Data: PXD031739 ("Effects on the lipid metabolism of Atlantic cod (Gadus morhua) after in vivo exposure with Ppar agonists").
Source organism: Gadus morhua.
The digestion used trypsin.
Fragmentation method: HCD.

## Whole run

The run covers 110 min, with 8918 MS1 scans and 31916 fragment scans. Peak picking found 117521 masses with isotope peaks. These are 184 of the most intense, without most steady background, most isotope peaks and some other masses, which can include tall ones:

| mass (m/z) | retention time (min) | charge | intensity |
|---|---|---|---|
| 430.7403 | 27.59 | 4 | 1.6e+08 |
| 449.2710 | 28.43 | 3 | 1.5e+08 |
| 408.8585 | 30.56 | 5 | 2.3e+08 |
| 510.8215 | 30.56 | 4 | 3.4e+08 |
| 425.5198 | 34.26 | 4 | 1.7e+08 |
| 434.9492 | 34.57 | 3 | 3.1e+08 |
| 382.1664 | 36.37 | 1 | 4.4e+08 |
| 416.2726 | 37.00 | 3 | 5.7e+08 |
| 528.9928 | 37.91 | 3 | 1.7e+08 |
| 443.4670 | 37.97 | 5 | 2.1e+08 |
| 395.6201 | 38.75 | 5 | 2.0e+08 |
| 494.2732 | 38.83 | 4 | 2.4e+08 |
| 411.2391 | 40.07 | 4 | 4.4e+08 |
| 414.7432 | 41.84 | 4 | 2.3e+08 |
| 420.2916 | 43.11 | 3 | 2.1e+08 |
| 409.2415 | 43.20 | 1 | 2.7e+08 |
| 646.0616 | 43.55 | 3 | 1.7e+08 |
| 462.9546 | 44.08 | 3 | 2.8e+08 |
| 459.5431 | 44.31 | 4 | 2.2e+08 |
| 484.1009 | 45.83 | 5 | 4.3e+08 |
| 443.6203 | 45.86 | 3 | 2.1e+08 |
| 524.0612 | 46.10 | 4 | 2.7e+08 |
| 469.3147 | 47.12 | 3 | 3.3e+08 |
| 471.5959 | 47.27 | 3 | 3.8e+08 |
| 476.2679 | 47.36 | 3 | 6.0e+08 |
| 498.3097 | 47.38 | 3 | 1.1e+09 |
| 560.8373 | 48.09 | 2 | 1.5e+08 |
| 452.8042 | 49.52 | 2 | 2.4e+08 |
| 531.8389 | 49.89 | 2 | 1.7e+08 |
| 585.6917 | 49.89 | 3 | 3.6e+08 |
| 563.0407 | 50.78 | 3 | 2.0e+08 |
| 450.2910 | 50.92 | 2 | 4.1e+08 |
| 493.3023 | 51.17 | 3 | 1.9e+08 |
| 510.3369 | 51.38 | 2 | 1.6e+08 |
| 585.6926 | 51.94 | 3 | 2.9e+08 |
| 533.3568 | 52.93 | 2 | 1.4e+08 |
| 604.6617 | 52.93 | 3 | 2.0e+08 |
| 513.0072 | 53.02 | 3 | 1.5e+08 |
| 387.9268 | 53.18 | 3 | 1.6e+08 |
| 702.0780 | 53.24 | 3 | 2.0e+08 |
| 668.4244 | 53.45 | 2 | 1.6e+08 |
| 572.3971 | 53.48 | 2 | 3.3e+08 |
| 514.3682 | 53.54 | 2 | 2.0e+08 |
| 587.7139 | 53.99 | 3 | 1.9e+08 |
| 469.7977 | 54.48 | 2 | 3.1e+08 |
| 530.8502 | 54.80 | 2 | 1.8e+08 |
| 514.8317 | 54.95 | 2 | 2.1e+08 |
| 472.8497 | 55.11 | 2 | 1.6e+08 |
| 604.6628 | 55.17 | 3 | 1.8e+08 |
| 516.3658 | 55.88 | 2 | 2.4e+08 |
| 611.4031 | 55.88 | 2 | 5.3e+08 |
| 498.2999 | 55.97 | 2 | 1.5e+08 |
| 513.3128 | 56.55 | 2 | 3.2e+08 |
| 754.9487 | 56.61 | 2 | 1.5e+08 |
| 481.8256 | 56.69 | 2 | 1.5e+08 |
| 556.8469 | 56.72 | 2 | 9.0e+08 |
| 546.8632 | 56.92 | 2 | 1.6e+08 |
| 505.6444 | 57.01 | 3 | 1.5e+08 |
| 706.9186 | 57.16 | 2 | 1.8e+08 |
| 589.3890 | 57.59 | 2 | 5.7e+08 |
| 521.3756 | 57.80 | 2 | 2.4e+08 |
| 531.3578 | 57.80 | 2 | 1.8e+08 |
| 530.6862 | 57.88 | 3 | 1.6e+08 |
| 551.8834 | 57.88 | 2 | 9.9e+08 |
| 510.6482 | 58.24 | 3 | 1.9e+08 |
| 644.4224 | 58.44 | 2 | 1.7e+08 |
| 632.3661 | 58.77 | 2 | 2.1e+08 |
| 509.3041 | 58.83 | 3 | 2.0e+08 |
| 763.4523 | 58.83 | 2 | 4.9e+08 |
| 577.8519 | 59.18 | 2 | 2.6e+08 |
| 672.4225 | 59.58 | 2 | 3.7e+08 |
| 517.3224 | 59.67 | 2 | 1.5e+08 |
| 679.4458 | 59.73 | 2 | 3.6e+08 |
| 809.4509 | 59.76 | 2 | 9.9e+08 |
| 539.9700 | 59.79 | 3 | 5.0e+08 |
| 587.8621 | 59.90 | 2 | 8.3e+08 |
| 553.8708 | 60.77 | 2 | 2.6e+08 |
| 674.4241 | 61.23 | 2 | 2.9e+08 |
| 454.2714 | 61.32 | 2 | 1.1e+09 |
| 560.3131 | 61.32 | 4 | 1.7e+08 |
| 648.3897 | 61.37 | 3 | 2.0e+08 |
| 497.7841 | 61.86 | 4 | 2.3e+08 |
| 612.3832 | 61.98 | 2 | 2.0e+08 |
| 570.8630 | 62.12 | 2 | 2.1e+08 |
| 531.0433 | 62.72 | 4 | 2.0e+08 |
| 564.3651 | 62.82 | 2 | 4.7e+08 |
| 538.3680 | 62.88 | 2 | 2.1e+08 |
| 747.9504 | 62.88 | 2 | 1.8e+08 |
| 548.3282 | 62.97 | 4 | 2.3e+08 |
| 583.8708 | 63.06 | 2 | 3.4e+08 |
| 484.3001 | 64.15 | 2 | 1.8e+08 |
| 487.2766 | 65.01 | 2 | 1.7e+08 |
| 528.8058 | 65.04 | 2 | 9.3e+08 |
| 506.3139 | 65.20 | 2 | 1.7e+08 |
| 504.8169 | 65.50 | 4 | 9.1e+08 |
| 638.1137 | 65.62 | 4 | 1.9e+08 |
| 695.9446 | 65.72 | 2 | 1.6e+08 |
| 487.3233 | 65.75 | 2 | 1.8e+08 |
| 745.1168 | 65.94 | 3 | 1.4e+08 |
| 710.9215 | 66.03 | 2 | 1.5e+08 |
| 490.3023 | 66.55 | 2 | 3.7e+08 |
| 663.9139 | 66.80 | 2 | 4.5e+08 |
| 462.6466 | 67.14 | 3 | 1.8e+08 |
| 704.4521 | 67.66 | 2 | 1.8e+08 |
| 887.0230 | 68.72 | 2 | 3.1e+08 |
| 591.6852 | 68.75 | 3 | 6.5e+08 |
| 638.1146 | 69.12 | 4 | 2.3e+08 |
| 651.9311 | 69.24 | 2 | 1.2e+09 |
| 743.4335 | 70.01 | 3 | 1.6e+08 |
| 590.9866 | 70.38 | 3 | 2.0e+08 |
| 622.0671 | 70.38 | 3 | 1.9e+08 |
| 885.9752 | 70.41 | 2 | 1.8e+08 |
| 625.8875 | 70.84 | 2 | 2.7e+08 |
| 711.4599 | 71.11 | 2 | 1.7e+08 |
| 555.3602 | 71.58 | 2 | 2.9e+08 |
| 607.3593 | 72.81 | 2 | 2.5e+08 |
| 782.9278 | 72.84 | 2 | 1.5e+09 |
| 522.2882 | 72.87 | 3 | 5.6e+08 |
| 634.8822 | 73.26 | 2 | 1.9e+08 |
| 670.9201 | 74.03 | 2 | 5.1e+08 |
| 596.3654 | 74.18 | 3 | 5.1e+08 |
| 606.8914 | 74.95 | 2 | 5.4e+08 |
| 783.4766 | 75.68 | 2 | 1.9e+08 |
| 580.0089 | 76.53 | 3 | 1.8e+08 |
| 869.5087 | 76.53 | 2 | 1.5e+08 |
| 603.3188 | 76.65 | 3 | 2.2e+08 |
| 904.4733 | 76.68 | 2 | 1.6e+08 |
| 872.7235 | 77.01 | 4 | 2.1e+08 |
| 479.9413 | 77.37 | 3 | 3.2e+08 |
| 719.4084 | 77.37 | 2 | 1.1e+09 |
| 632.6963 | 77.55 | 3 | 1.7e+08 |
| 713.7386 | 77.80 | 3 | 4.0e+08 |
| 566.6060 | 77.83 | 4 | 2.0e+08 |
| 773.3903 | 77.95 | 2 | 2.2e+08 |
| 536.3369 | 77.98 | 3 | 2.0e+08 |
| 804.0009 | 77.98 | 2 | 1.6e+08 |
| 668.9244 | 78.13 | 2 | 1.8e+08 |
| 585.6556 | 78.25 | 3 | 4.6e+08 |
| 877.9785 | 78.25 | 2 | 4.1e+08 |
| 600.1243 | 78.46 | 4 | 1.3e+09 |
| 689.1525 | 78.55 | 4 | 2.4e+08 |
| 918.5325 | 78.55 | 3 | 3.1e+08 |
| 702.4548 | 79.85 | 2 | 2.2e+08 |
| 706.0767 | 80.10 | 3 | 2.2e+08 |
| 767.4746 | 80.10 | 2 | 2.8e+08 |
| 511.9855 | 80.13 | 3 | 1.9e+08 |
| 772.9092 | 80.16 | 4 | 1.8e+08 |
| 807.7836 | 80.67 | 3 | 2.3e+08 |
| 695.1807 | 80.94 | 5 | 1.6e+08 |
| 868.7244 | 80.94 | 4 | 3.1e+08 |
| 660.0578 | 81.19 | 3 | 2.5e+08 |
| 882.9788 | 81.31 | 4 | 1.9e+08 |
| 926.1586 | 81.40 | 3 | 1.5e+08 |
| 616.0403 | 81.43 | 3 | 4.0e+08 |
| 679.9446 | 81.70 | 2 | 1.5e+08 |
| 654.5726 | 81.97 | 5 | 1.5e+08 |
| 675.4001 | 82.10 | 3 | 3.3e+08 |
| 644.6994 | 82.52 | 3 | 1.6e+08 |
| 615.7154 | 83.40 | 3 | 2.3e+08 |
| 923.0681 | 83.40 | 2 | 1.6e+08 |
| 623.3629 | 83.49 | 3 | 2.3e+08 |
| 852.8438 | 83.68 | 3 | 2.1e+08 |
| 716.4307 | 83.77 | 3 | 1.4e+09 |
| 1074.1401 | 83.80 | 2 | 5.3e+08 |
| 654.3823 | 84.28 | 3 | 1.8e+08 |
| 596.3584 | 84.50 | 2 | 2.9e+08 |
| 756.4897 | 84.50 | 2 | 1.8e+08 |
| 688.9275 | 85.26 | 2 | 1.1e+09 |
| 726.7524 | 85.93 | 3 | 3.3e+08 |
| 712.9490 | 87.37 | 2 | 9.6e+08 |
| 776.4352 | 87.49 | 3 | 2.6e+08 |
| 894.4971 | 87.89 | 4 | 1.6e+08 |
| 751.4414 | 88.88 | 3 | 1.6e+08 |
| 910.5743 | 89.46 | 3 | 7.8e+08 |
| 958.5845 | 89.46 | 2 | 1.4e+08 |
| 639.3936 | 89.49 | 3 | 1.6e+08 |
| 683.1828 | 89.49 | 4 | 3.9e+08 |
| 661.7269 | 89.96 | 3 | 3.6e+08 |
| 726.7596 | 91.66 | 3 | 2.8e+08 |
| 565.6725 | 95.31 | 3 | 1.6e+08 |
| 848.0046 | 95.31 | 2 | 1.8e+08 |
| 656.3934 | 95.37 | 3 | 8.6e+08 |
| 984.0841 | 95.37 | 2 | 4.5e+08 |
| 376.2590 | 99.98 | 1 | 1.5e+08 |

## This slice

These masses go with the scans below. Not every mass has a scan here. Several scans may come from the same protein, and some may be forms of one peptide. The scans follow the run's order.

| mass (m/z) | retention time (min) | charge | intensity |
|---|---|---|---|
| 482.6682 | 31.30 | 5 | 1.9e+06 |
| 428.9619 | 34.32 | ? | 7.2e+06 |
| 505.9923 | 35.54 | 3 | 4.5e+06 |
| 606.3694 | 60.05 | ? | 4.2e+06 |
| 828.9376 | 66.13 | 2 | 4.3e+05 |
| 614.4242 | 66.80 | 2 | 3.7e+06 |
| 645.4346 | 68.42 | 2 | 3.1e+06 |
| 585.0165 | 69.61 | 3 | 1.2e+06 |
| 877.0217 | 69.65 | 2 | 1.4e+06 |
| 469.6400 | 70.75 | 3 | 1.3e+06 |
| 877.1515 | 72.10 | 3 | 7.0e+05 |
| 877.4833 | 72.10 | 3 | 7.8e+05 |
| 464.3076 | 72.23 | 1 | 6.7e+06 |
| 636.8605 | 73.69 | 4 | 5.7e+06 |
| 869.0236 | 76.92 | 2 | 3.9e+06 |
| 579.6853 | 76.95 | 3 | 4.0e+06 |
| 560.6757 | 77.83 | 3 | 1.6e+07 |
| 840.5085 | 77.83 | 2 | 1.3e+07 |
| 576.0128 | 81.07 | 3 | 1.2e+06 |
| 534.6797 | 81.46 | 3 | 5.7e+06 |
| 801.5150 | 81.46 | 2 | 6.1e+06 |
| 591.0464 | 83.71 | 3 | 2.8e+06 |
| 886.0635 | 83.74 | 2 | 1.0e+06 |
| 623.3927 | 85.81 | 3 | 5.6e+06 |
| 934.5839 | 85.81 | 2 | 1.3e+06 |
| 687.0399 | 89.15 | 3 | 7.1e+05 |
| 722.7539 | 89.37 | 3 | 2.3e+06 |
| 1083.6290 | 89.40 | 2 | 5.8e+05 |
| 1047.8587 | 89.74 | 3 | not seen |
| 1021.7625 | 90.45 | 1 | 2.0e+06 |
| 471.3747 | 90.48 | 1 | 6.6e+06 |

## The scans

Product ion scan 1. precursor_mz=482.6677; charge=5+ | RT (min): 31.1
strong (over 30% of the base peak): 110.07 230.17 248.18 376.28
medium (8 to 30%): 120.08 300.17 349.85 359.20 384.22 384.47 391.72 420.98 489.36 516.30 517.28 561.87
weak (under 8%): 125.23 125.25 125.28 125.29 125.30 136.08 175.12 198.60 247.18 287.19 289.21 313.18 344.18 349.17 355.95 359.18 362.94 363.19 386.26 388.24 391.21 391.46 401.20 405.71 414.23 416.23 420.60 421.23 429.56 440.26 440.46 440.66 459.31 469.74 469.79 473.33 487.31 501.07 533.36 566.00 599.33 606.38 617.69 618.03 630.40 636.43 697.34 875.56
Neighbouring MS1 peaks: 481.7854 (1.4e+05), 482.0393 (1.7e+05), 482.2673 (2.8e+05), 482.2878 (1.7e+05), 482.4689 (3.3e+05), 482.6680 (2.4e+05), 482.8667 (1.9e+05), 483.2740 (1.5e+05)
Best match: unknown

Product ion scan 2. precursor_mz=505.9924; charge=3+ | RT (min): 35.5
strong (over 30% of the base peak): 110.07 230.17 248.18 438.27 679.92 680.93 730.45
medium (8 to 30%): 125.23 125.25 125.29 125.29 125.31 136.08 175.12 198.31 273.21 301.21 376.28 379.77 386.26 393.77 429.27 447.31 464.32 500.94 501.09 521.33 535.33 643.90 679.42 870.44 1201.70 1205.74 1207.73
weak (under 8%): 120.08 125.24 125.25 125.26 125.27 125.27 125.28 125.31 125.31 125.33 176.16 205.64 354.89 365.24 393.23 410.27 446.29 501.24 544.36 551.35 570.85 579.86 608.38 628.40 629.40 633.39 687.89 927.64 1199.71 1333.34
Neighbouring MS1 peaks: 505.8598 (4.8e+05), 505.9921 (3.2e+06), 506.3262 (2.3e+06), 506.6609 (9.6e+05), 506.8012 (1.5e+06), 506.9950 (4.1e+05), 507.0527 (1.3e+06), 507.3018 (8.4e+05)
Best match: [+229.1629]-AQK[+229.1629]PWAK[+229.1629]
ID confidence: confident
Protein: Protein kinase C and casein kinase substrate in neurons 2 (PACSIN2, A0A8C5C0M0)
Explained peaks: {"y1": 376.28, "y2": 447.31, "y3": 633.39, "y4": 730.45, "y5 2+": 544.36, "y6 2+": 608.38, "b1": 301.21, "b2": 429.27, "b3 2+": 393.77, "b5 2+": 535.33, "b6 2+": 570.85, "a1": 273.21, "intact tag": 230.17}

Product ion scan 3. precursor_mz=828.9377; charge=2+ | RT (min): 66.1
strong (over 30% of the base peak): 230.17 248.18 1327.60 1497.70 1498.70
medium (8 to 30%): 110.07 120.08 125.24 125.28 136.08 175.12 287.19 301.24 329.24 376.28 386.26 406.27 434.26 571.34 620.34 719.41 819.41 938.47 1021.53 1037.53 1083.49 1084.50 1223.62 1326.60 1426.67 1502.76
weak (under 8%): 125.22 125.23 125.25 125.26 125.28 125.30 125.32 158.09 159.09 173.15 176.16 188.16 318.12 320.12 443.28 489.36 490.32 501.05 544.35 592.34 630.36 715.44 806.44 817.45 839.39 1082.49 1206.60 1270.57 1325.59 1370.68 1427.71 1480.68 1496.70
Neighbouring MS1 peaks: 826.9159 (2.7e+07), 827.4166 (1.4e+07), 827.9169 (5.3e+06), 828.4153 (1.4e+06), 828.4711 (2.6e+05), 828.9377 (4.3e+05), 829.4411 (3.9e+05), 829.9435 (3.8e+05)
Best match: [+229.1629]-GFWVSSQYGQLR
ID confidence: confident
Protein: 5',3'-nucleotidase, mitochondrial (nt5m, A0A8C5D1I0)
Explained peaks: {"y1": 175.12, "y8": 938.47, "y9": 1037.53, "y10": 1223.62, "y11": 1370.68, "b1": 287.19, "b2": 434.26, "b3": 620.34, "b4": 719.41, "b5": 806.44, "b7": 1021.53, "y1-NH3": 158.09, "y10-NH3": 1206.60, "a2": 406.27, "a3": 592.34, "imm. F": 120.08, "imm. Y": 136.08, "imm. W": 159.09, "intact tag": 230.17}

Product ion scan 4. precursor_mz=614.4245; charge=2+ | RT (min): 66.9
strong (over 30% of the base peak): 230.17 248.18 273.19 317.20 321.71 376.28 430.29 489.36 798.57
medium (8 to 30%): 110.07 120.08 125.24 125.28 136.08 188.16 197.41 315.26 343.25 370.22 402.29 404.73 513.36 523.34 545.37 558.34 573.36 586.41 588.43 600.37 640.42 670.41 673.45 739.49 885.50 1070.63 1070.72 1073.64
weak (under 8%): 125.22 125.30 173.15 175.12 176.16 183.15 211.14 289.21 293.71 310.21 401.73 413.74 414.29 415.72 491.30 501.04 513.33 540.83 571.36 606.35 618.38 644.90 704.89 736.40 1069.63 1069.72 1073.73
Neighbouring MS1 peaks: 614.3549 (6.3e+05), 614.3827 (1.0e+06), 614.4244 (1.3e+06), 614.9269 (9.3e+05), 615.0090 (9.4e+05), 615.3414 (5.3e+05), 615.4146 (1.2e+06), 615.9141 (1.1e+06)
Best match: [+229.1629]-SLPLVLK[+229.1629]
ID confidence: possible
Lower-ranked matches: [+229.1629]-SIPIVIK[+229.1629] [possible]
Protein: Macro domain-containing protein (A0A8C5C246)
Explained peaks for the leading candidate: {"y1": 376.28, "y2": 489.36, "y3": 588.43, "y5": 798.57, "b1": 317.20, "b2": 430.29, "b4": 640.42, "b5": 739.49, "a1": 289.21, "a2": 402.29, "int PLV": 310.21, "intact tag": 230.17}

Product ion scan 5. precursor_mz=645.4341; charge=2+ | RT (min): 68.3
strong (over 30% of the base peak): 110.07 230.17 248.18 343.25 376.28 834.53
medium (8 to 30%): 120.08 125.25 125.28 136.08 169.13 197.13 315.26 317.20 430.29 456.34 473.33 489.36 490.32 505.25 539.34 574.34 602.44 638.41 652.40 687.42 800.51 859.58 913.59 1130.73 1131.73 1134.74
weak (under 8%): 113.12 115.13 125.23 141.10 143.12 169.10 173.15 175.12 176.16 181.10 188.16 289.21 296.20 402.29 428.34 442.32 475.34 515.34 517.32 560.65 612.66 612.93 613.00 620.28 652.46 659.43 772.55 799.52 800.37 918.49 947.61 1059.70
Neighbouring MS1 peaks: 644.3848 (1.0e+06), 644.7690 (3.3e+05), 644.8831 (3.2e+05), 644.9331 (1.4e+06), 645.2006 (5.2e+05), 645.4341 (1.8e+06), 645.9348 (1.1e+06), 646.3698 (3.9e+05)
Best match: [+229.1629]-SLSGLILK[+229.1629] as its M+1 isotope
ID confidence: probable
Explained peaks: {"y1": 376.28, "y2": 489.36, "y3": 602.44, "y5": 772.55, "y6": 859.58, "b1": 317.20, "b2": 430.29, "b3": 517.32, "b4": 574.34, "b5": 687.42, "b6": 800.51, "b7": 913.59, "a1": 289.21, "a2": 402.29, "a5": 659.43, "intact tag": 230.17}
Probably mixed in: [+229.1629]-LIPVVYK[+229.1629] [z=2] - b2 456.34, y2 539.34, y3 638.41, b4 652.46, y5 834.53, y6 947.61

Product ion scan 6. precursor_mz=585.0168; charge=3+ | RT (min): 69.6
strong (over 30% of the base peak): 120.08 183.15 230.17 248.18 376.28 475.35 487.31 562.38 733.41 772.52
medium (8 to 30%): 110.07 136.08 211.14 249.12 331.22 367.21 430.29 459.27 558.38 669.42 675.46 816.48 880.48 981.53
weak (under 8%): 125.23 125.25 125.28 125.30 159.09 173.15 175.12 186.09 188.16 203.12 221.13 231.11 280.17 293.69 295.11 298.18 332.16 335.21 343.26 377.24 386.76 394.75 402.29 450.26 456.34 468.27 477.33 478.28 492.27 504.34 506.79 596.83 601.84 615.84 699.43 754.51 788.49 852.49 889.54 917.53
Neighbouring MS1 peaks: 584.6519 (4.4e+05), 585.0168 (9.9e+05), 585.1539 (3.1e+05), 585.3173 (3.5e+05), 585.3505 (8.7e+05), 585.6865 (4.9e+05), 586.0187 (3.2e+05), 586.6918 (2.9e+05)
Best match: [+229.1629]-TVGVM[+15.9949]FTPLSVK[+229.1629]
ID confidence: confident
Protein: Eukaryotic translation initiation factor 3 subunit F (EIF3F, A0A8C5B2C9)
Explained peaks: {"y1": 376.28, "y2": 475.35, "y3": 562.38, "y4": 675.46, "y5": 772.52, "y5 2+": 386.76, "b1": 331.22, "b2": 430.29, "b3": 487.31, "b5": 733.41, "b6": 880.48, "b7": 981.53, "y5-H2O": 754.51, "b5-CH4SO": 669.42, "b6-CH4SO": 816.48, "b7-CH4SO": 917.53, "a2": 402.29, "a6": 852.49, "int PL-CO": 183.15, "int PL": 211.14, "int FT-CO": 221.13, "int FT-H2O": 231.11, "int FT": 249.12, "int PLS-H2O": 280.17, "int M[+15.9949]F": 295.11, "int PLS": 298.18, "imm. F": 120.08, "intact tag": 230.17}

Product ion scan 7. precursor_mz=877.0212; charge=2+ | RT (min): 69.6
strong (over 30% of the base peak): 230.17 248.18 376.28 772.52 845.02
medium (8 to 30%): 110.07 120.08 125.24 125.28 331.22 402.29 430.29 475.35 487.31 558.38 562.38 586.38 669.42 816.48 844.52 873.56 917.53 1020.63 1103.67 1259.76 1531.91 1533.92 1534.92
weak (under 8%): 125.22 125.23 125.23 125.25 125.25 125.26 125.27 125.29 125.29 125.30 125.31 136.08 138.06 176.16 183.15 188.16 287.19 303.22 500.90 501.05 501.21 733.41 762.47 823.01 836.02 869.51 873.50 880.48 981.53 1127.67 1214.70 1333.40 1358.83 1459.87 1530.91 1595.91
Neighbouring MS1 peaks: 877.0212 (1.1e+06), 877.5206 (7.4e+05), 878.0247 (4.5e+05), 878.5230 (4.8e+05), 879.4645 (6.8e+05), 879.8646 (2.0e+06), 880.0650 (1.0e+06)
The same neutral mass as scan 6, in a different charge state and at about the same time. The peaks in common include that scan's b3, b5, b6, b7, y1, y2, y3 and y5.
Best match: [+229.1629]-TVGVM[+15.9949]FTPLSVK[+229.1629]
ID confidence: confident
Protein: Eukaryotic translation initiation factor 3 subunit F (EIF3F, A0A8C5B2C9)
Explained peaks: {"y1": 376.28, "y2": 475.35, "y3": 562.38, "y5": 772.52, "y6": 873.56, "y7": 1020.63, "b1": 331.22, "b2": 430.29, "b3": 487.31, "b4": 586.38, "b5": 733.41, "b6": 880.48, "b7": 981.53, "y8-CH4SO": 1103.67, "y10-CH4SO": 1259.76, "y11-CH4SO": 1358.83, "b5-CH4SO": 669.42, "b6-CH4SO": 816.48, "b7-CH4SO": 917.53, "b9-CH4SO": 1127.67, "b10-CH4SO": 1214.70, "a1": 303.22, "a2": 402.29, "a4": 558.38, "prec-CH4SO 2+": 845.02, "imm. F": 120.08, "intact tag": 230.17}

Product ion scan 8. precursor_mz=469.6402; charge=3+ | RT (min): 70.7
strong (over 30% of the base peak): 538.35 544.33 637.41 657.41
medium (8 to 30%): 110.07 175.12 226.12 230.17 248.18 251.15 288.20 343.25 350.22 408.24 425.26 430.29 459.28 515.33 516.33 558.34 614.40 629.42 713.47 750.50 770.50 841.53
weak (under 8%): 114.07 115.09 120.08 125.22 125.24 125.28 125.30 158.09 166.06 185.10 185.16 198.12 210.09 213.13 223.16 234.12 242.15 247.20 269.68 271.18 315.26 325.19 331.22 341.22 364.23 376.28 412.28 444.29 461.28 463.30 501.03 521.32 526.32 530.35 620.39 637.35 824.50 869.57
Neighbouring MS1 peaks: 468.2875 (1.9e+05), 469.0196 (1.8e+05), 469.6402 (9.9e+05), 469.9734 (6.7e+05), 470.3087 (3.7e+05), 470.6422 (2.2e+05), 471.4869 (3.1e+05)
Best match: [+229.1629]-ISNLLVLHLR
ID confidence: confident
Protein: DNA replication licensing factor MCM6 (A0A8C5AHI9)
Explained peaks: {"y1": 175.12, "y2": 288.20, "y3": 425.26, "y3 2+": 213.13, "y4": 538.35, "y4 2+": 269.68, "y5": 637.41, "y6": 750.50, "b1": 343.25, "b2": 430.29, "b3": 544.33, "b4": 657.41, "b5": 770.50, "b6": 869.57, "y1-NH3": 158.09, "y2-NH3": 271.18, "y3-NH3": 408.24, "y4-NH3": 521.32, "y5-NH3": 620.39, "b2-H2O": 412.28, "b3-H2O": 526.32, "a1": 315.26, "a3": 516.33, "a4": 629.42, "int LH-CO": 223.16, "int LH": 251.15, "int NLL": 341.22, "int VLH": 350.22, "int LHL": 364.23, "int LVLH": 463.30, "imm. H": 110.07, "intact tag": 230.17}

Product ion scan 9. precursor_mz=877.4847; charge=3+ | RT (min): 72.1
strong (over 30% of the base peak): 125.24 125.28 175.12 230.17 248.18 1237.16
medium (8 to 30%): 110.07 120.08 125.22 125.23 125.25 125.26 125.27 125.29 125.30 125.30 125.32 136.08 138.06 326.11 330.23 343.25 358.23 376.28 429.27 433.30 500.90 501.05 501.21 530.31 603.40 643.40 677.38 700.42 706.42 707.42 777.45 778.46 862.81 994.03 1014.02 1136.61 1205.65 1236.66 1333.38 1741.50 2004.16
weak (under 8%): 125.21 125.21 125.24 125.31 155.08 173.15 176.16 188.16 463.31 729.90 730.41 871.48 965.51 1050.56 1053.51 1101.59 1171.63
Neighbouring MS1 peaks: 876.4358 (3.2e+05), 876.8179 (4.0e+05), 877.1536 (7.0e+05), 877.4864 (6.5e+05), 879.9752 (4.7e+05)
Best match: [+229.1629]-QATLGPC[+57.0215]TIPRPGFWDAVGK[+229.1629] as its M+1 isotope
ID confidence: confident
Protein: Acyl-CoA-binding domain-containing protein 5 (ACBD5, A0A8C4ZPC4)
Explained peaks: {"y1": 376.28, "y2": 433.30, "y4": 603.40, "y9": 1205.65, "y11 2+": 729.90, "y15 2+": 965.51, "y16 2+": 994.03, "y17 2+": 1050.56, "y19 2+": 1136.61, "b1": 358.23, "b2": 429.27, "b3": 530.31, "b4": 643.40, "b5": 700.42, "b9": 1171.63, "b16 2+": 1014.02, "a1": 330.23, "prec-NH3 3+": 871.48, "imm. F": 120.08, "intact tag": 230.17, "y11 2+ 13C": 730.41}

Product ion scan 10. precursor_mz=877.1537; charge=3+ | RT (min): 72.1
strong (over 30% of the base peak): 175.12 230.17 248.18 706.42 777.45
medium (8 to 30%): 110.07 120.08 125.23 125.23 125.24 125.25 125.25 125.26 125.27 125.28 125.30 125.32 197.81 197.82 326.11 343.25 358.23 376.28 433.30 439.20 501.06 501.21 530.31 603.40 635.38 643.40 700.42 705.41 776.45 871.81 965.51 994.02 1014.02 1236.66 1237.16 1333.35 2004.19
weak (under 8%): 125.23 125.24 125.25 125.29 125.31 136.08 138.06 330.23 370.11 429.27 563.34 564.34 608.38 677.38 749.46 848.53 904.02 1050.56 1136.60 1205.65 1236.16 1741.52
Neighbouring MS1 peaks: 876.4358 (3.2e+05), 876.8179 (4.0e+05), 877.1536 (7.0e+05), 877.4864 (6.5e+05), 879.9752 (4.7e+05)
Best match: [+229.1629]-QATLGPC[+57.0215]TIPRPGFWDAVGK[+229.1629]
ID confidence: probable
Protein: Acyl-CoA-binding domain-containing protein 5 (ACBD5, A0A8C4ZPC4)
Explained peaks: {"y1": 376.28, "y2": 433.30, "y4": 603.40, "y9": 1205.65, "y15 2+": 965.51, "y16 2+": 994.02, "y17 2+": 1050.56, "y19 2+": 1136.60, "b1": 358.23, "b2": 429.27, "b3": 530.31, "b4": 643.40, "b5": 700.42, "b16 2+": 1014.02, "a1": 330.23, "imm. F": 120.08, "intact tag": 230.17}

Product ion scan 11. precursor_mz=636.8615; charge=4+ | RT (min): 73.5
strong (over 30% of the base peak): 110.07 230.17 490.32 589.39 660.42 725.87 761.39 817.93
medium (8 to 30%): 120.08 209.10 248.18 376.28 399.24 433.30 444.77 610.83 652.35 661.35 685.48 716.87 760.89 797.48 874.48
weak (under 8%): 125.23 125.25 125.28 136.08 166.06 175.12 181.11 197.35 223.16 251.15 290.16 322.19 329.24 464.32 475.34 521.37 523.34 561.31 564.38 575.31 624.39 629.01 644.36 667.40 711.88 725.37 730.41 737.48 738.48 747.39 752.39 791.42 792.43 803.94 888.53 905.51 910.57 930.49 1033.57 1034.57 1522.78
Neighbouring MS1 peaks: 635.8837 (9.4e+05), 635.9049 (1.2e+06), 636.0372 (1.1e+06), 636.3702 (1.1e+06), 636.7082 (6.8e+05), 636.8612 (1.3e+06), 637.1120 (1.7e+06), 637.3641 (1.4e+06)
Best match: [+229.1629]-K[+229.1629]WDTC[+57.0215]ATEAILHAVGGK[+229.1629]
ID confidence: confident
Protein: 3'(2'),5'-bisphosphate nucleotidase 1 (bpnt1, A0A8C4Z3Y8)
Explained peaks: {"y1": 376.28, "y2": 433.30, "y3": 490.32, "y4": 589.39, "y5": 660.42, "y6": 797.48, "y6 2+": 399.24, "y7": 910.57, "b3": 888.53, "b3 2+": 444.77, "b5 2+": 575.31, "b6 2+": 610.83, "b7 2+": 661.35, "b8 2+": 725.87, "b9 2+": 761.39, "b10 2+": 817.93, "b11 2+": 874.48, "b12 3+": 629.01, "b7-H2O 2+": 652.35, "b8-H2O 2+": 716.87, "b9-H2O 2+": 752.39, "int HA-CO": 181.11, "int HA": 209.10, "int LH-CO": 223.16, "int LH": 251.15, "int LHA": 322.19, "imm. H": 110.07, "intact tag": 230.17}

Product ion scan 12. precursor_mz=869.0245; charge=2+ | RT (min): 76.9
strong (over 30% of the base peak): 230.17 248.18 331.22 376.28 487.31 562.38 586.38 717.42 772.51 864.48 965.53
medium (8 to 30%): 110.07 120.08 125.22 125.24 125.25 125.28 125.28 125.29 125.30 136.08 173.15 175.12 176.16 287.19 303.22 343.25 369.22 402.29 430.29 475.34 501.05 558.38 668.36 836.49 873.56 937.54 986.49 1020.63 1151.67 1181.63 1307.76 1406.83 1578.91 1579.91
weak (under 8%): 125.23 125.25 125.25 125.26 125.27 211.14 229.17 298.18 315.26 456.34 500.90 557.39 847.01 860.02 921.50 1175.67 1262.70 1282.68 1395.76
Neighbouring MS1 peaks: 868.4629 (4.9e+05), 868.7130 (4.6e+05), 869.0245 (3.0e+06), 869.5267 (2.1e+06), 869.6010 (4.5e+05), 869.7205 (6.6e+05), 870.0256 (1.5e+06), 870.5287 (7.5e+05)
Against scan 7, the neutral mass is about 15.99 Da lighter. Shared peaks include scan 7's b3, b4, y1, y2, y3, y5, y6 and y7. Moved by the same mass: that scan's b5 to 717.42, b6 to 864.48, b7 to 965.53.
Best match: [+229.1629]-TVGVMFTPLSVK[+229.1629]
ID confidence: confident
Protein: Eukaryotic translation initiation factor 3 subunit F (EIF3F, A0A8C5B2C9)
Explained peaks: {"y1": 376.28, "y2": 475.34, "y3": 562.38, "y5": 772.51, "y6": 873.56, "y7": 1020.63, "y8": 1151.67, "y10": 1307.76, "y11": 1406.83, "b1": 331.22, "b2": 430.29, "b3": 487.31, "b4": 586.38, "b5": 717.42, "b6": 864.48, "b7": 965.53, "b9": 1175.67, "b10": 1262.70, "a1": 303.22, "a2": 402.29, "a4": 558.38, "a6": 836.49, "a7": 937.54, "prec-H2O 2+": 860.02, "int PL": 211.14, "int PLS": 298.18, "imm. F": 120.08, "intact tag": 230.17}
Probably mixed in: [+229.1629]-LITPLFTGPAEPPR [z=2] - y1 175.12, y3 369.22, b2 456.34, b3 557.39, y11 1181.63, y12 1282.68, y13 1395.76

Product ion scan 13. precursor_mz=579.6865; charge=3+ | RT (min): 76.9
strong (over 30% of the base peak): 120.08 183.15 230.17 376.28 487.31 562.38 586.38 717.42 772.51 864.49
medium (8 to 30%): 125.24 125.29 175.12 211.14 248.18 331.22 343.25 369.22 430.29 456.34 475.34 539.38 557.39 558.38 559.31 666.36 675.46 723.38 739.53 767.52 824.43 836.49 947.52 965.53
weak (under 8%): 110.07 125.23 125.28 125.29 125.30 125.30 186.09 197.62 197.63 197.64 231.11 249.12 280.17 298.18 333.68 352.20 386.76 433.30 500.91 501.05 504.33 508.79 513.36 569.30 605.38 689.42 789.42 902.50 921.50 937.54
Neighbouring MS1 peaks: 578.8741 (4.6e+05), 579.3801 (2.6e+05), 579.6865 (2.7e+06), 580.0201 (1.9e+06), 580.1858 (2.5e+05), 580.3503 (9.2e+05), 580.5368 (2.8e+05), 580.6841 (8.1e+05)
Same neutral mass as scan 12, in a different charge state and at about the same time. Recurring here: that scan's b4, b5, b6, b7, y1, y2, y3 and y5.
Best match: [+229.1629]-TVGVMFTPLSVK[+229.1629]
ID confidence: confident
Protein: Eukaryotic translation initiation factor 3 subunit F (EIF3F, A0A8C5B2C9)
Explained peaks: {"y1": 376.28, "y2": 475.34, "y3": 562.38, "y4": 675.46, "y5": 772.51, "y5 2+": 386.76, "b1": 331.22, "b2": 430.29, "b3": 487.31, "b4": 586.38, "b5": 717.42, "b6": 864.49, "b7": 965.53, "b7-H2O": 947.52, "a4": 558.38, "a5": 689.42, "a6": 836.49, "a7": 937.54, "int PL-CO": 183.15, "int PL": 211.14, "int FT-H2O": 231.11, "int FT": 249.12, "int PLS-H2O": 280.17, "int PLS": 298.18, "imm. F": 120.08, "intact tag": 230.17}
Probably mixed in: [+229.1629]-LITPLFTGPAEPPR [z=3] - y1 175.12, y3 369.22, b2 456.34, b3 557.39, y5 569.30, y6 666.36, y7 723.38, b5 767.52, y8 824.43

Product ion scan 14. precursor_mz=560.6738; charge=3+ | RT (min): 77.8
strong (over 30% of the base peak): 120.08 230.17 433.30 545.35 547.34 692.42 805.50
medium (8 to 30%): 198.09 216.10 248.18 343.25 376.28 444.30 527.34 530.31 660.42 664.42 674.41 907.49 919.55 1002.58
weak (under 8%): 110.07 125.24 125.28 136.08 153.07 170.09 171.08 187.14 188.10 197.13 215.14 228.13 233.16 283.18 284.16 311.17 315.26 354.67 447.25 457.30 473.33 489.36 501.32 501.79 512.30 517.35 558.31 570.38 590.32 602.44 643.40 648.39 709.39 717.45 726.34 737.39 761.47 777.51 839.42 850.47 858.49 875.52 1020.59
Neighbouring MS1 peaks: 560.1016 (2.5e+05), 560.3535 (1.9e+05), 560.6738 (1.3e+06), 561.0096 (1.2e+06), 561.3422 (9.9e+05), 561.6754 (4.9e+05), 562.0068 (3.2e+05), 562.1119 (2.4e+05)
Best match: [+229.1629]-LTTFINTLNGK[+229.1629]
ID confidence: confident
Protein: 26S proteasome non-ATPase regulatory subunit 4 (A0A8C5F4F5)
Explained peaks: {"y1": 376.28, "y2": 433.30, "y3": 547.34, "y4": 660.42, "y5": 761.47, "y6": 875.52, "b1": 343.25, "b2": 444.30, "b3": 545.35, "b4": 692.42, "b5": 805.50, "b6": 919.55, "b7": 1020.59, "y3-NH3": 530.31, "y4-NH3": 643.40, "y6-NH3": 858.49, "b3-H2O": 527.34, "b4-H2O": 674.41, "b7-H2O": 1002.58, "a1": 315.26, "a3": 517.35, "a4": 664.42, "a5": 777.51, "int TL-CO": 187.14, "int NT-CO": 188.10, "int TL-H2O": 197.13, "int NT-H2O": 198.09, "int TL": 215.14, "int NT": 216.10, "int IN": 228.13, "imm. F": 120.08, "intact tag": 230.17}

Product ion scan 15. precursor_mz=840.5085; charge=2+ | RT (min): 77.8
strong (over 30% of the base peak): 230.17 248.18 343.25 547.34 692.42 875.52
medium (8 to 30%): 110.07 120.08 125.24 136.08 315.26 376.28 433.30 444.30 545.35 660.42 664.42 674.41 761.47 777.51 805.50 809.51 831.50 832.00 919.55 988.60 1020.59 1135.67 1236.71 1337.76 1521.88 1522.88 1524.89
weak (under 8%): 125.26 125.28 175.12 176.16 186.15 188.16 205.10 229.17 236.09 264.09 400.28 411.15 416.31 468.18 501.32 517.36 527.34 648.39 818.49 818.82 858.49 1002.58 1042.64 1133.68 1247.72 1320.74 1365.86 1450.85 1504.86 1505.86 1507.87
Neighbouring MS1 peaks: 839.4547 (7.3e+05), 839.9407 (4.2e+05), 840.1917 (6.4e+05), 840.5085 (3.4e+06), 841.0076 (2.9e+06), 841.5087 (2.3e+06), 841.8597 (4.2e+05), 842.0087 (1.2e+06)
Same neutral mass as scan 14, at another charge and at about the same time. Recurring here: scan 14's b6, b7, y1, y2, y3, y4, y5 and y6.
Best match: [+229.1629]-LTTFINTLNGK[+229.1629]
ID confidence: confident
Protein: 26S proteasome non-ATPase regulatory subunit 4 (A0A8C5F4F5)
Explained peaks: {"y1": 376.28, "y2": 433.30, "y3": 547.34, "y4": 660.42, "y5": 761.47, "y6": 875.52, "y7": 988.60, "y8": 1135.67, "y9": 1236.71, "y10": 1337.76, "b1": 343.25, "b2": 444.30, "b3": 545.35, "b4": 692.42, "b5": 805.50, "b6": 919.55, "b7": 1020.59, "b8": 1133.68, "b9": 1247.72, "y6-NH3": 858.49, "y10-NH3": 1320.74, "b3-H2O": 527.34, "b4-H2O": 674.41, "b7-H2O": 1002.58, "a1": 315.26, "a2": 416.31, "a3": 517.36, "a4": 664.42, "a5": 777.51, "prec-H2O 2+": 831.50, "prec-NH3 2+": 832.00, "imm. F": 120.08, "intact tag": 230.17}

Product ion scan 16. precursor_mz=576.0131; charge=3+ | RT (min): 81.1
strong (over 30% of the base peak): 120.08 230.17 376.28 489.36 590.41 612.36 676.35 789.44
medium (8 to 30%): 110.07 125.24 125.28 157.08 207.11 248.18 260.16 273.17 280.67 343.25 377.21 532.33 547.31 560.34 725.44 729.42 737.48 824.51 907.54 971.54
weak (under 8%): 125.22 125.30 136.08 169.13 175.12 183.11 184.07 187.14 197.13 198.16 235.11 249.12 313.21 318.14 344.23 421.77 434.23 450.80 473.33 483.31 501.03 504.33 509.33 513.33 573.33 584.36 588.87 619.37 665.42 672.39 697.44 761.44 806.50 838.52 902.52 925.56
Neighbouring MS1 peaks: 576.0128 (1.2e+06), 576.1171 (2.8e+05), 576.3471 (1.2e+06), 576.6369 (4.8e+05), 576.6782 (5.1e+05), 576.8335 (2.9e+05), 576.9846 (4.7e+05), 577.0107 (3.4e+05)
Best match: [+229.1629]-M[+15.9949]GIEILSFTIK[+229.1629]
ID confidence: confident
Protein: Flotillin (FLOT2, A0A8C5BBW5)
Explained peaks: {"y1": 376.28, "y2": 489.36, "y3": 590.41, "y4": 737.48, "y5": 824.51, "b1": 377.21, "b2": 434.23, "b3": 547.31, "b4": 676.35, "b5": 789.44, "b6": 902.52, "y5-H2O": 806.50, "b3-CH4SO": 483.31, "b4-CH4SO": 612.36, "b5-CH4SO": 725.44, "b6-CH4SO": 838.52, "b7-CH4SO": 925.56, "b7-H2O": 971.54, "a5": 761.44, "int SF-CO": 207.11, "int SF": 235.11, "int FT": 249.12, "imm. F": 120.08, "intact tag": 230.17}

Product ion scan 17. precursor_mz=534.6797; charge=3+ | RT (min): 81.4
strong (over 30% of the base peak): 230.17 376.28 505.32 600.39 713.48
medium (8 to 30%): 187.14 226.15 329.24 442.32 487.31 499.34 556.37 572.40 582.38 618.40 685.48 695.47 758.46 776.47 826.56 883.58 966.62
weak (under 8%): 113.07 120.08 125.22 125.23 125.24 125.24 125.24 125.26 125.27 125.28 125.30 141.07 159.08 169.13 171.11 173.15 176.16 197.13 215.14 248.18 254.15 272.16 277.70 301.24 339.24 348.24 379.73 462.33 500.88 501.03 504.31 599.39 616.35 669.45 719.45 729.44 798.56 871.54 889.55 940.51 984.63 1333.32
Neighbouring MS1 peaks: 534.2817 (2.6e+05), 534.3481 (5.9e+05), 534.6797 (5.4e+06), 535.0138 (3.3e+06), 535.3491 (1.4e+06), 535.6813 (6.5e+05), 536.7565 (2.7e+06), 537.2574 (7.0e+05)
Best match: [+229.1629]-VIGTLLGTIEK[+229.1629]
ID confidence: confident
Protein: Eukaryotic translation initiation factor 3 subunit F (EIF3F, A0A8C5B2C9)
Explained peaks: {"y1": 376.28, "y2": 505.32, "y3": 618.40, "y4": 719.45, "y5": 776.47, "y6": 889.55, "b1": 329.24, "b2": 442.32, "b3": 499.34, "b4": 600.39, "b5": 713.48, "b6": 826.56, "b7": 883.58, "b8": 984.63, "y2-H2O": 487.31, "y5-H2O": 758.46, "y5-H2O 2+": 379.73, "y6-H2O": 871.54, "b4-H2O": 582.38, "b5-H2O": 695.47, "b8-H2O": 966.62, "a1": 301.24, "a4": 572.40, "a5": 685.48, "a6": 798.56, "int GT-H2O": 141.07, "int GT": 159.08, "int IG": 171.11, "int TL-CO": 187.14, "int TL-H2O": 197.13, "int TL": 215.14, "int IGT-H2O": 254.15, "int IGT": 272.16, "intact tag": 230.17}

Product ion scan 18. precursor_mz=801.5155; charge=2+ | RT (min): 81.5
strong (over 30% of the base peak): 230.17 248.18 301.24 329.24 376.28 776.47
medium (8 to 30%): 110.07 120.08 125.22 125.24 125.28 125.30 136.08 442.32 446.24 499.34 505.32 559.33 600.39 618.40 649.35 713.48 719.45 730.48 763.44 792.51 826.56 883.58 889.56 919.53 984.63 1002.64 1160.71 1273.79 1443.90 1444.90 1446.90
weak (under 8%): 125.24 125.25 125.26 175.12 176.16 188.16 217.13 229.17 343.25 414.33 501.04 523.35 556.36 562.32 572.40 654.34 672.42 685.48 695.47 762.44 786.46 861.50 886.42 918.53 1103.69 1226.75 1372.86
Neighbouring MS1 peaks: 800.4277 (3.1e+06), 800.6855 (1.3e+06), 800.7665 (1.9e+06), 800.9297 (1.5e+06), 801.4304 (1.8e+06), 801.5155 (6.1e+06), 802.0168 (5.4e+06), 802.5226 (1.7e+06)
The same neutral mass as scan 17, at another charge and at about the same time. Shared peaks include that scan's b7, b8, y1, y2, y3, y4, y5 and y6.
Best match: [+229.1629]-VIGTLLGTIEK[+229.1629]
ID confidence: confident
Protein: Eukaryotic translation initiation factor 3 subunit F (EIF3F, A0A8C5B2C9)
Explained peaks: {"y1": 376.28, "y2": 505.32, "y3": 618.40, "y4": 719.45, "y5": 776.47, "y6": 889.56, "y7": 1002.64, "y8": 1103.69, "y9": 1160.71, "y10": 1273.79, "b1": 329.24, "b2": 442.32, "b3": 499.34, "b4": 600.39, "b5": 713.48, "b6": 826.56, "b7": 883.58, "b8": 984.63, "b10": 1226.75, "b5-H2O": 695.47, "a1": 301.24, "a2": 414.33, "a4": 572.40, "a5": 685.48, "prec-H2O 2+": 792.51, "intact tag": 230.17}

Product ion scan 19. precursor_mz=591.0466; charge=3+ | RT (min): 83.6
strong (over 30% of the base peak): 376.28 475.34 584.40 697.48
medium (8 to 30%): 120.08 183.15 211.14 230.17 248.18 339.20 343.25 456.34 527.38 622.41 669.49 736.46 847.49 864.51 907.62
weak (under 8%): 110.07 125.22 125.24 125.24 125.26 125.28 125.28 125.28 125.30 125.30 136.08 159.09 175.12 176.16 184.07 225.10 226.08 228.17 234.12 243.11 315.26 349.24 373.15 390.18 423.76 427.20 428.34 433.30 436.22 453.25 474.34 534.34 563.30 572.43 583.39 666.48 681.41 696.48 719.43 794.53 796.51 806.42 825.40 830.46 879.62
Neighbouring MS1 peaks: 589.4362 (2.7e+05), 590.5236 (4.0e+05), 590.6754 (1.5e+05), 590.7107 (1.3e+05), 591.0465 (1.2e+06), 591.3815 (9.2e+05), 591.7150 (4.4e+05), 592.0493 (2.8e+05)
Best match: [+229.1629]-LLAGLPIQNFVK[+229.1629]
ID confidence: confident
Protein: Extracellular matrix protein 1b (A0A8C4Z954)
Explained peaks: {"y1": 376.28, "y2": 475.34, "y3": 622.41, "y4": 736.46, "y5": 864.51, "b1": 343.25, "b2": 456.34, "b3": 527.38, "b4": 584.40, "b5": 697.48, "b6": 794.53, "b7": 907.62, "y4-NH3": 719.43, "y5-NH3": 847.49, "a1": 315.26, "a2": 428.34, "a5": 669.49, "a7": 879.62, "int LP-CO": 183.15, "int LP": 211.14, "int QN": 243.11, "int PIQ": 339.20, "int QNF": 390.18, "int PIQN": 453.25, "imm. F": 120.08, "intact tag": 230.17}

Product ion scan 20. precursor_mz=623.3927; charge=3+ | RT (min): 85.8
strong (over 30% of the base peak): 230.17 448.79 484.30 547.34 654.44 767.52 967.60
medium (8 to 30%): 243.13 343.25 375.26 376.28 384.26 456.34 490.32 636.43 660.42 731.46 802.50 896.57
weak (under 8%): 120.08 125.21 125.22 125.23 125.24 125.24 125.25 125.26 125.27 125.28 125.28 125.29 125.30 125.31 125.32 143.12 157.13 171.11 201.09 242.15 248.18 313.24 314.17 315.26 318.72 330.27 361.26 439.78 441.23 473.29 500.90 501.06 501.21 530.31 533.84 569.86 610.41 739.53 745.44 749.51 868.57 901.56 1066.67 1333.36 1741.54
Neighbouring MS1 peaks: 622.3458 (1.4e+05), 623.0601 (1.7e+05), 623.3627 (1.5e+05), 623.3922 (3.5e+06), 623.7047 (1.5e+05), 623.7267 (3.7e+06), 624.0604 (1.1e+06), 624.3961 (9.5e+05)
Best match: [+229.1629]-ILPTLEAVAALGNK[+229.1629]
ID confidence: confident
Protein: DZF domain-containing protein (ilf2, A0A8C5BZU1)
Explained peaks: {"y1": 376.28, "y2": 490.32, "y3": 547.34, "y4": 660.42, "y5": 731.46, "y6": 802.50, "y7": 901.56, "b1": 343.25, "b2": 456.34, "b4": 654.44, "b5": 767.52, "b6": 896.57, "b7": 967.60, "b8": 1066.67, "y2-NH3": 473.29, "y3-NH3": 530.31, "b4-H2O": 636.43, "b5-H2O": 749.51, "a1": 315.26, "a5": 739.53, "a6": 868.57, "int AV-CO": 143.12, "int AV": 171.11, "int EA": 201.09, "int AVA": 242.15, "int LE": 243.13, "int LEA": 314.17, "int PTLE": 441.23, "intact tag": 230.17}

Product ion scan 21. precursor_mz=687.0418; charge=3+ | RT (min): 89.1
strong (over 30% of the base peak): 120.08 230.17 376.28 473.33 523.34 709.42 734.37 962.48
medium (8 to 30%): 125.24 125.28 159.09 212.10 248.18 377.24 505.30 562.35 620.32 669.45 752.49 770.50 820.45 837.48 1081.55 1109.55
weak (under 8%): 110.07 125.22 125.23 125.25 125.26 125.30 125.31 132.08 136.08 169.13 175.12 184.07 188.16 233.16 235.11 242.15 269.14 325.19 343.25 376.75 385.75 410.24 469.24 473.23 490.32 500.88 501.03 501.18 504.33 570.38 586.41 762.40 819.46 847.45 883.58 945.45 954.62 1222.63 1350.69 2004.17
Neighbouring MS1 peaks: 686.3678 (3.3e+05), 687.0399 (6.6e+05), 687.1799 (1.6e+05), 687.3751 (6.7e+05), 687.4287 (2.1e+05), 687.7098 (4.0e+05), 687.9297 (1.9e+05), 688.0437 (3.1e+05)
Best match: [+229.1629]-FQDNLDFIQWFK[+229.1629]
ID confidence: confident
Protein: Microtubule-associated protein, RP/EB family, member 2 (MAPRE2, A0A8C5F418)
Explained peaks: {"y1": 376.28, "y2": 523.34, "y3": 709.42, "y4": 837.48, "b1": 377.24, "b2": 505.30, "b3": 620.32, "b4": 734.37, "b5": 847.45, "b6": 962.48, "b7": 1109.55, "b8": 1222.63, "b9": 1350.69, "y4-NH3": 820.45, "b6-NH3": 945.45, "a5": 819.46, "a7": 1081.55, "int IQ": 242.15, "imm. F": 120.08, "imm. W": 159.09, "intact tag": 230.17}

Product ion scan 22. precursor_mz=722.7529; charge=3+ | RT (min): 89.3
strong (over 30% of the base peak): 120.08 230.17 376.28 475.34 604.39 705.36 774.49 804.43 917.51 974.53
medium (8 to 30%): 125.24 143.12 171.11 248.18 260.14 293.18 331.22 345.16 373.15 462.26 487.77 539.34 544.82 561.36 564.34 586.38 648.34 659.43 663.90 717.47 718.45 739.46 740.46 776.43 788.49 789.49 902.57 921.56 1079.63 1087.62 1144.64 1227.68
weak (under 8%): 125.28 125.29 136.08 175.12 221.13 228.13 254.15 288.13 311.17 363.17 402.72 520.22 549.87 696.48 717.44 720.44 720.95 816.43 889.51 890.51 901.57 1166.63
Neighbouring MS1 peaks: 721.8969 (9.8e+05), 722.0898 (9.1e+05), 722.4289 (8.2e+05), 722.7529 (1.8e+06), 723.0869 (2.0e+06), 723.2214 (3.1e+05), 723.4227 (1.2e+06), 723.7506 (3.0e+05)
Best match: [+229.1629]-TMWGVLGLGTFGIEVK[+229.1629]
ID confidence: confident
Protein: 3'(2'),5'-bisphosphate nucleotidase 1 (bpnt1, A0A8C4Z3Y8)
Explained peaks: {"y1": 376.28, "y2": 475.34, "y3": 604.39, "y4": 717.47, "y5": 774.49, "y6": 921.56, "y8": 1079.63, "b1": 331.22, "b2": 462.26, "b3": 648.34, "b4": 705.36, "b5": 804.43, "b6": 917.51, "b7": 974.53, "b8": 1087.62, "b9": 1144.64, "y3-H2O": 586.38, "b10-H2O": 1227.68, "a5": 776.43, "a6": 889.51, "int LG-CO": 143.12, "int LG": 171.11, "int GLG": 228.13, "int GTFG": 363.17, "imm. F": 120.08, "intact tag": 230.17, "a6 13C": 890.51}

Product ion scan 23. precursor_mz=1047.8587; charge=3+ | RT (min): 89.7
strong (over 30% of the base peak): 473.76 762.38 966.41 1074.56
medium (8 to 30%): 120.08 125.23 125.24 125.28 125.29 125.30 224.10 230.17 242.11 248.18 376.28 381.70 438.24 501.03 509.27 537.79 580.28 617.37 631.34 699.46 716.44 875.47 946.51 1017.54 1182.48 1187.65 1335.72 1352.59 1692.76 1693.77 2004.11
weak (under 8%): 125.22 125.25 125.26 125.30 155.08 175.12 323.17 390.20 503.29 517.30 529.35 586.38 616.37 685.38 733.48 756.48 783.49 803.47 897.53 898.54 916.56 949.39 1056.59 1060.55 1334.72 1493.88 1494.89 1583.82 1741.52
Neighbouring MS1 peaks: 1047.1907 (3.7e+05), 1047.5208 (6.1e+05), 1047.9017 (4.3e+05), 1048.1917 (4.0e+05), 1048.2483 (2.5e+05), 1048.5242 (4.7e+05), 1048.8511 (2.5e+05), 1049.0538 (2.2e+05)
Best match: [+229.1629]-C[+57.0215]LQMLAAGLFLPGSVGITDPC[+57.0215]ESGNFR as its M+2 isotope
ID confidence: confident
Protein: DZF domain-containing protein (ilf2, A0A8C5BZU1)
Explained peaks: {"y1": 175.12, "y5": 580.28, "y8": 966.41, "y10": 1182.48, "y12": 1352.59, "y16": 1692.76, "b1": 390.20, "b2": 503.29, "b3": 631.34, "b4": 762.38, "b5": 875.47, "b6": 946.51, "b7": 1017.54, "b8": 1074.56, "b9": 1187.65, "b10": 1334.72, "y8-NH3": 949.39, "int PG": 155.08, "int PGS-H2O": 224.10, "int PGS": 242.11, "imm. F": 120.08, "intact tag": 230.17, "b10 13C": 1335.72, "y16 13C": 1693.77}

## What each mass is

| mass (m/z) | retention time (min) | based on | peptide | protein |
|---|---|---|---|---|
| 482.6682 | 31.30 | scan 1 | unlabelled | - |
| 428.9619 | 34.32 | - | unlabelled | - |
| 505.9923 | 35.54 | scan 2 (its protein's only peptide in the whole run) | [+229.1629]-AQK[+229.1629]PWAK[+229.1629] | PACSIN2 (rests on one peptide) |
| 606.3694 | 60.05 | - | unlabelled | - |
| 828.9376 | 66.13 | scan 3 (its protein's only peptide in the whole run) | [+229.1629]-GFWVSSQYGQLR | nt5m (rests on one peptide) |
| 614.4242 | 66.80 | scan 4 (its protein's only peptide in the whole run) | [+229.1629]-SLPLVLK[+229.1629] (I or L uncertain) | Macro domain-containing protein (A0A8C5C246) (rests on one peptide) |
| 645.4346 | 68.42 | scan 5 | [+229.1629]-SLSGLILK[+229.1629] as its M+1 isotope | - |
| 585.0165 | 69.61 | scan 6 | [+229.1629]-TVGVM[+15.9949]FTPLSVK[+229.1629] | EIF3F |
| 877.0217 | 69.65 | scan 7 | [+229.1629]-TVGVM[+15.9949]FTPLSVK[+229.1629] | EIF3F |
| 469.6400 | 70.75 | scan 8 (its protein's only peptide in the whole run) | [+229.1629]-ISNLLVLHLR | DNA replication licensing factor MCM6 (A0A8C5AHI9) (rests on one peptide) |
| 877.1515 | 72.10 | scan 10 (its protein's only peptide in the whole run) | [+229.1629]-QATLGPC[+57.0215]TIPRPGFWDAVGK[+229.1629] | ACBD5 (rests on one peptide) |
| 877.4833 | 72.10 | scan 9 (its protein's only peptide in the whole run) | [+229.1629]-QATLGPC[+57.0215]TIPRPGFWDAVGK[+229.1629] as its M+1 isotope | ACBD5 (rests on one peptide) |
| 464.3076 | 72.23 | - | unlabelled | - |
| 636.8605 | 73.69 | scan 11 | [+229.1629]-K[+229.1629]WDTC[+57.0215]ATEAILHAVGGK[+229.1629] | bpnt1 |
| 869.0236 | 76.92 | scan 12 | [+229.1629]-TVGVMFTPLSVK[+229.1629] | EIF3F |
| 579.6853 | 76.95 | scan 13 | [+229.1629]-TVGVMFTPLSVK[+229.1629] | EIF3F |
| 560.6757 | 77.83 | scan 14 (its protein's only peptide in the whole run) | [+229.1629]-LTTFINTLNGK[+229.1629] | 26S proteasome non-ATPase regulatory subunit 4 (A0A8C5F4F5) (rests on one peptide) |
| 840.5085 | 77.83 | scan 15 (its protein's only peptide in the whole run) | [+229.1629]-LTTFINTLNGK[+229.1629] | 26S proteasome non-ATPase regulatory subunit 4 (A0A8C5F4F5) (rests on one peptide) |
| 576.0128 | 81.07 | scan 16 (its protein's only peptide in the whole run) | [+229.1629]-M[+15.9949]GIEILSFTIK[+229.1629] | FLOT2 (rests on one peptide) |
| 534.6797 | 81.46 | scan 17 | [+229.1629]-VIGTLLGTIEK[+229.1629] | EIF3F |
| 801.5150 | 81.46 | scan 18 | [+229.1629]-VIGTLLGTIEK[+229.1629] | EIF3F |
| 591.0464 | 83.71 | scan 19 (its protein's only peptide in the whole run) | [+229.1629]-LLAGLPIQNFVK[+229.1629] | Extracellular matrix protein 1b (A0A8C4Z954) (rests on one peptide) |
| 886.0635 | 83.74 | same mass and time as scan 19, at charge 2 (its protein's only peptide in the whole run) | [+229.1629]-LLAGLPIQNFVK[+229.1629] | Extracellular matrix protein 1b (A0A8C4Z954) (rests on one peptide) |
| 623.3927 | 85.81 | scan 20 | [+229.1629]-ILPTLEAVAALGNK[+229.1629] | ilf2 |
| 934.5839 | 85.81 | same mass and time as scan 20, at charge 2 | [+229.1629]-ILPTLEAVAALGNK[+229.1629] | ilf2 |
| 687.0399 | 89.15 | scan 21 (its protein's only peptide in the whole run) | [+229.1629]-FQDNLDFIQWFK[+229.1629] | MAPRE2 (rests on one peptide) |
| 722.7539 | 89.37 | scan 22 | [+229.1629]-TMWGVLGLGTFGIEVK[+229.1629] | bpnt1 |
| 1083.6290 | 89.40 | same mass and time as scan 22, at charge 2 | [+229.1629]-TMWGVLGLGTFGIEVK[+229.1629] | bpnt1 |
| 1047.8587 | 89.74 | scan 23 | [+229.1629]-C[+57.0215]LQMLAAGLFLPGSVGITDPC[+57.0215]ESGNFR as its M+2 isotope | ilf2 |
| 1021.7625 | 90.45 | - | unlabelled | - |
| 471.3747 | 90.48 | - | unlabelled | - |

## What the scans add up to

- Scans 6, 7, 12, 13, 17 and 18: 2 peptides of Eukaryotic translation initiation factor 3 subunit F (EIF3F, A0A8C5B2C9). These scans cover residues 88-98 and 199-210 of its 329 residues.
- Scans 11 and 22: 2 peptides of 3'(2'),5'-bisphosphate nucleotidase 1 (bpnt1, A0A8C4Z3Y8). These scans cover residues 187-202 and 264-280 of its 328 residues.
- Scans 20 and 23: 2 peptides of DZF domain-containing protein (ilf2, A0A8C5BZU1). These scans cover residues 168-181 and 311-337 of its 428 residues.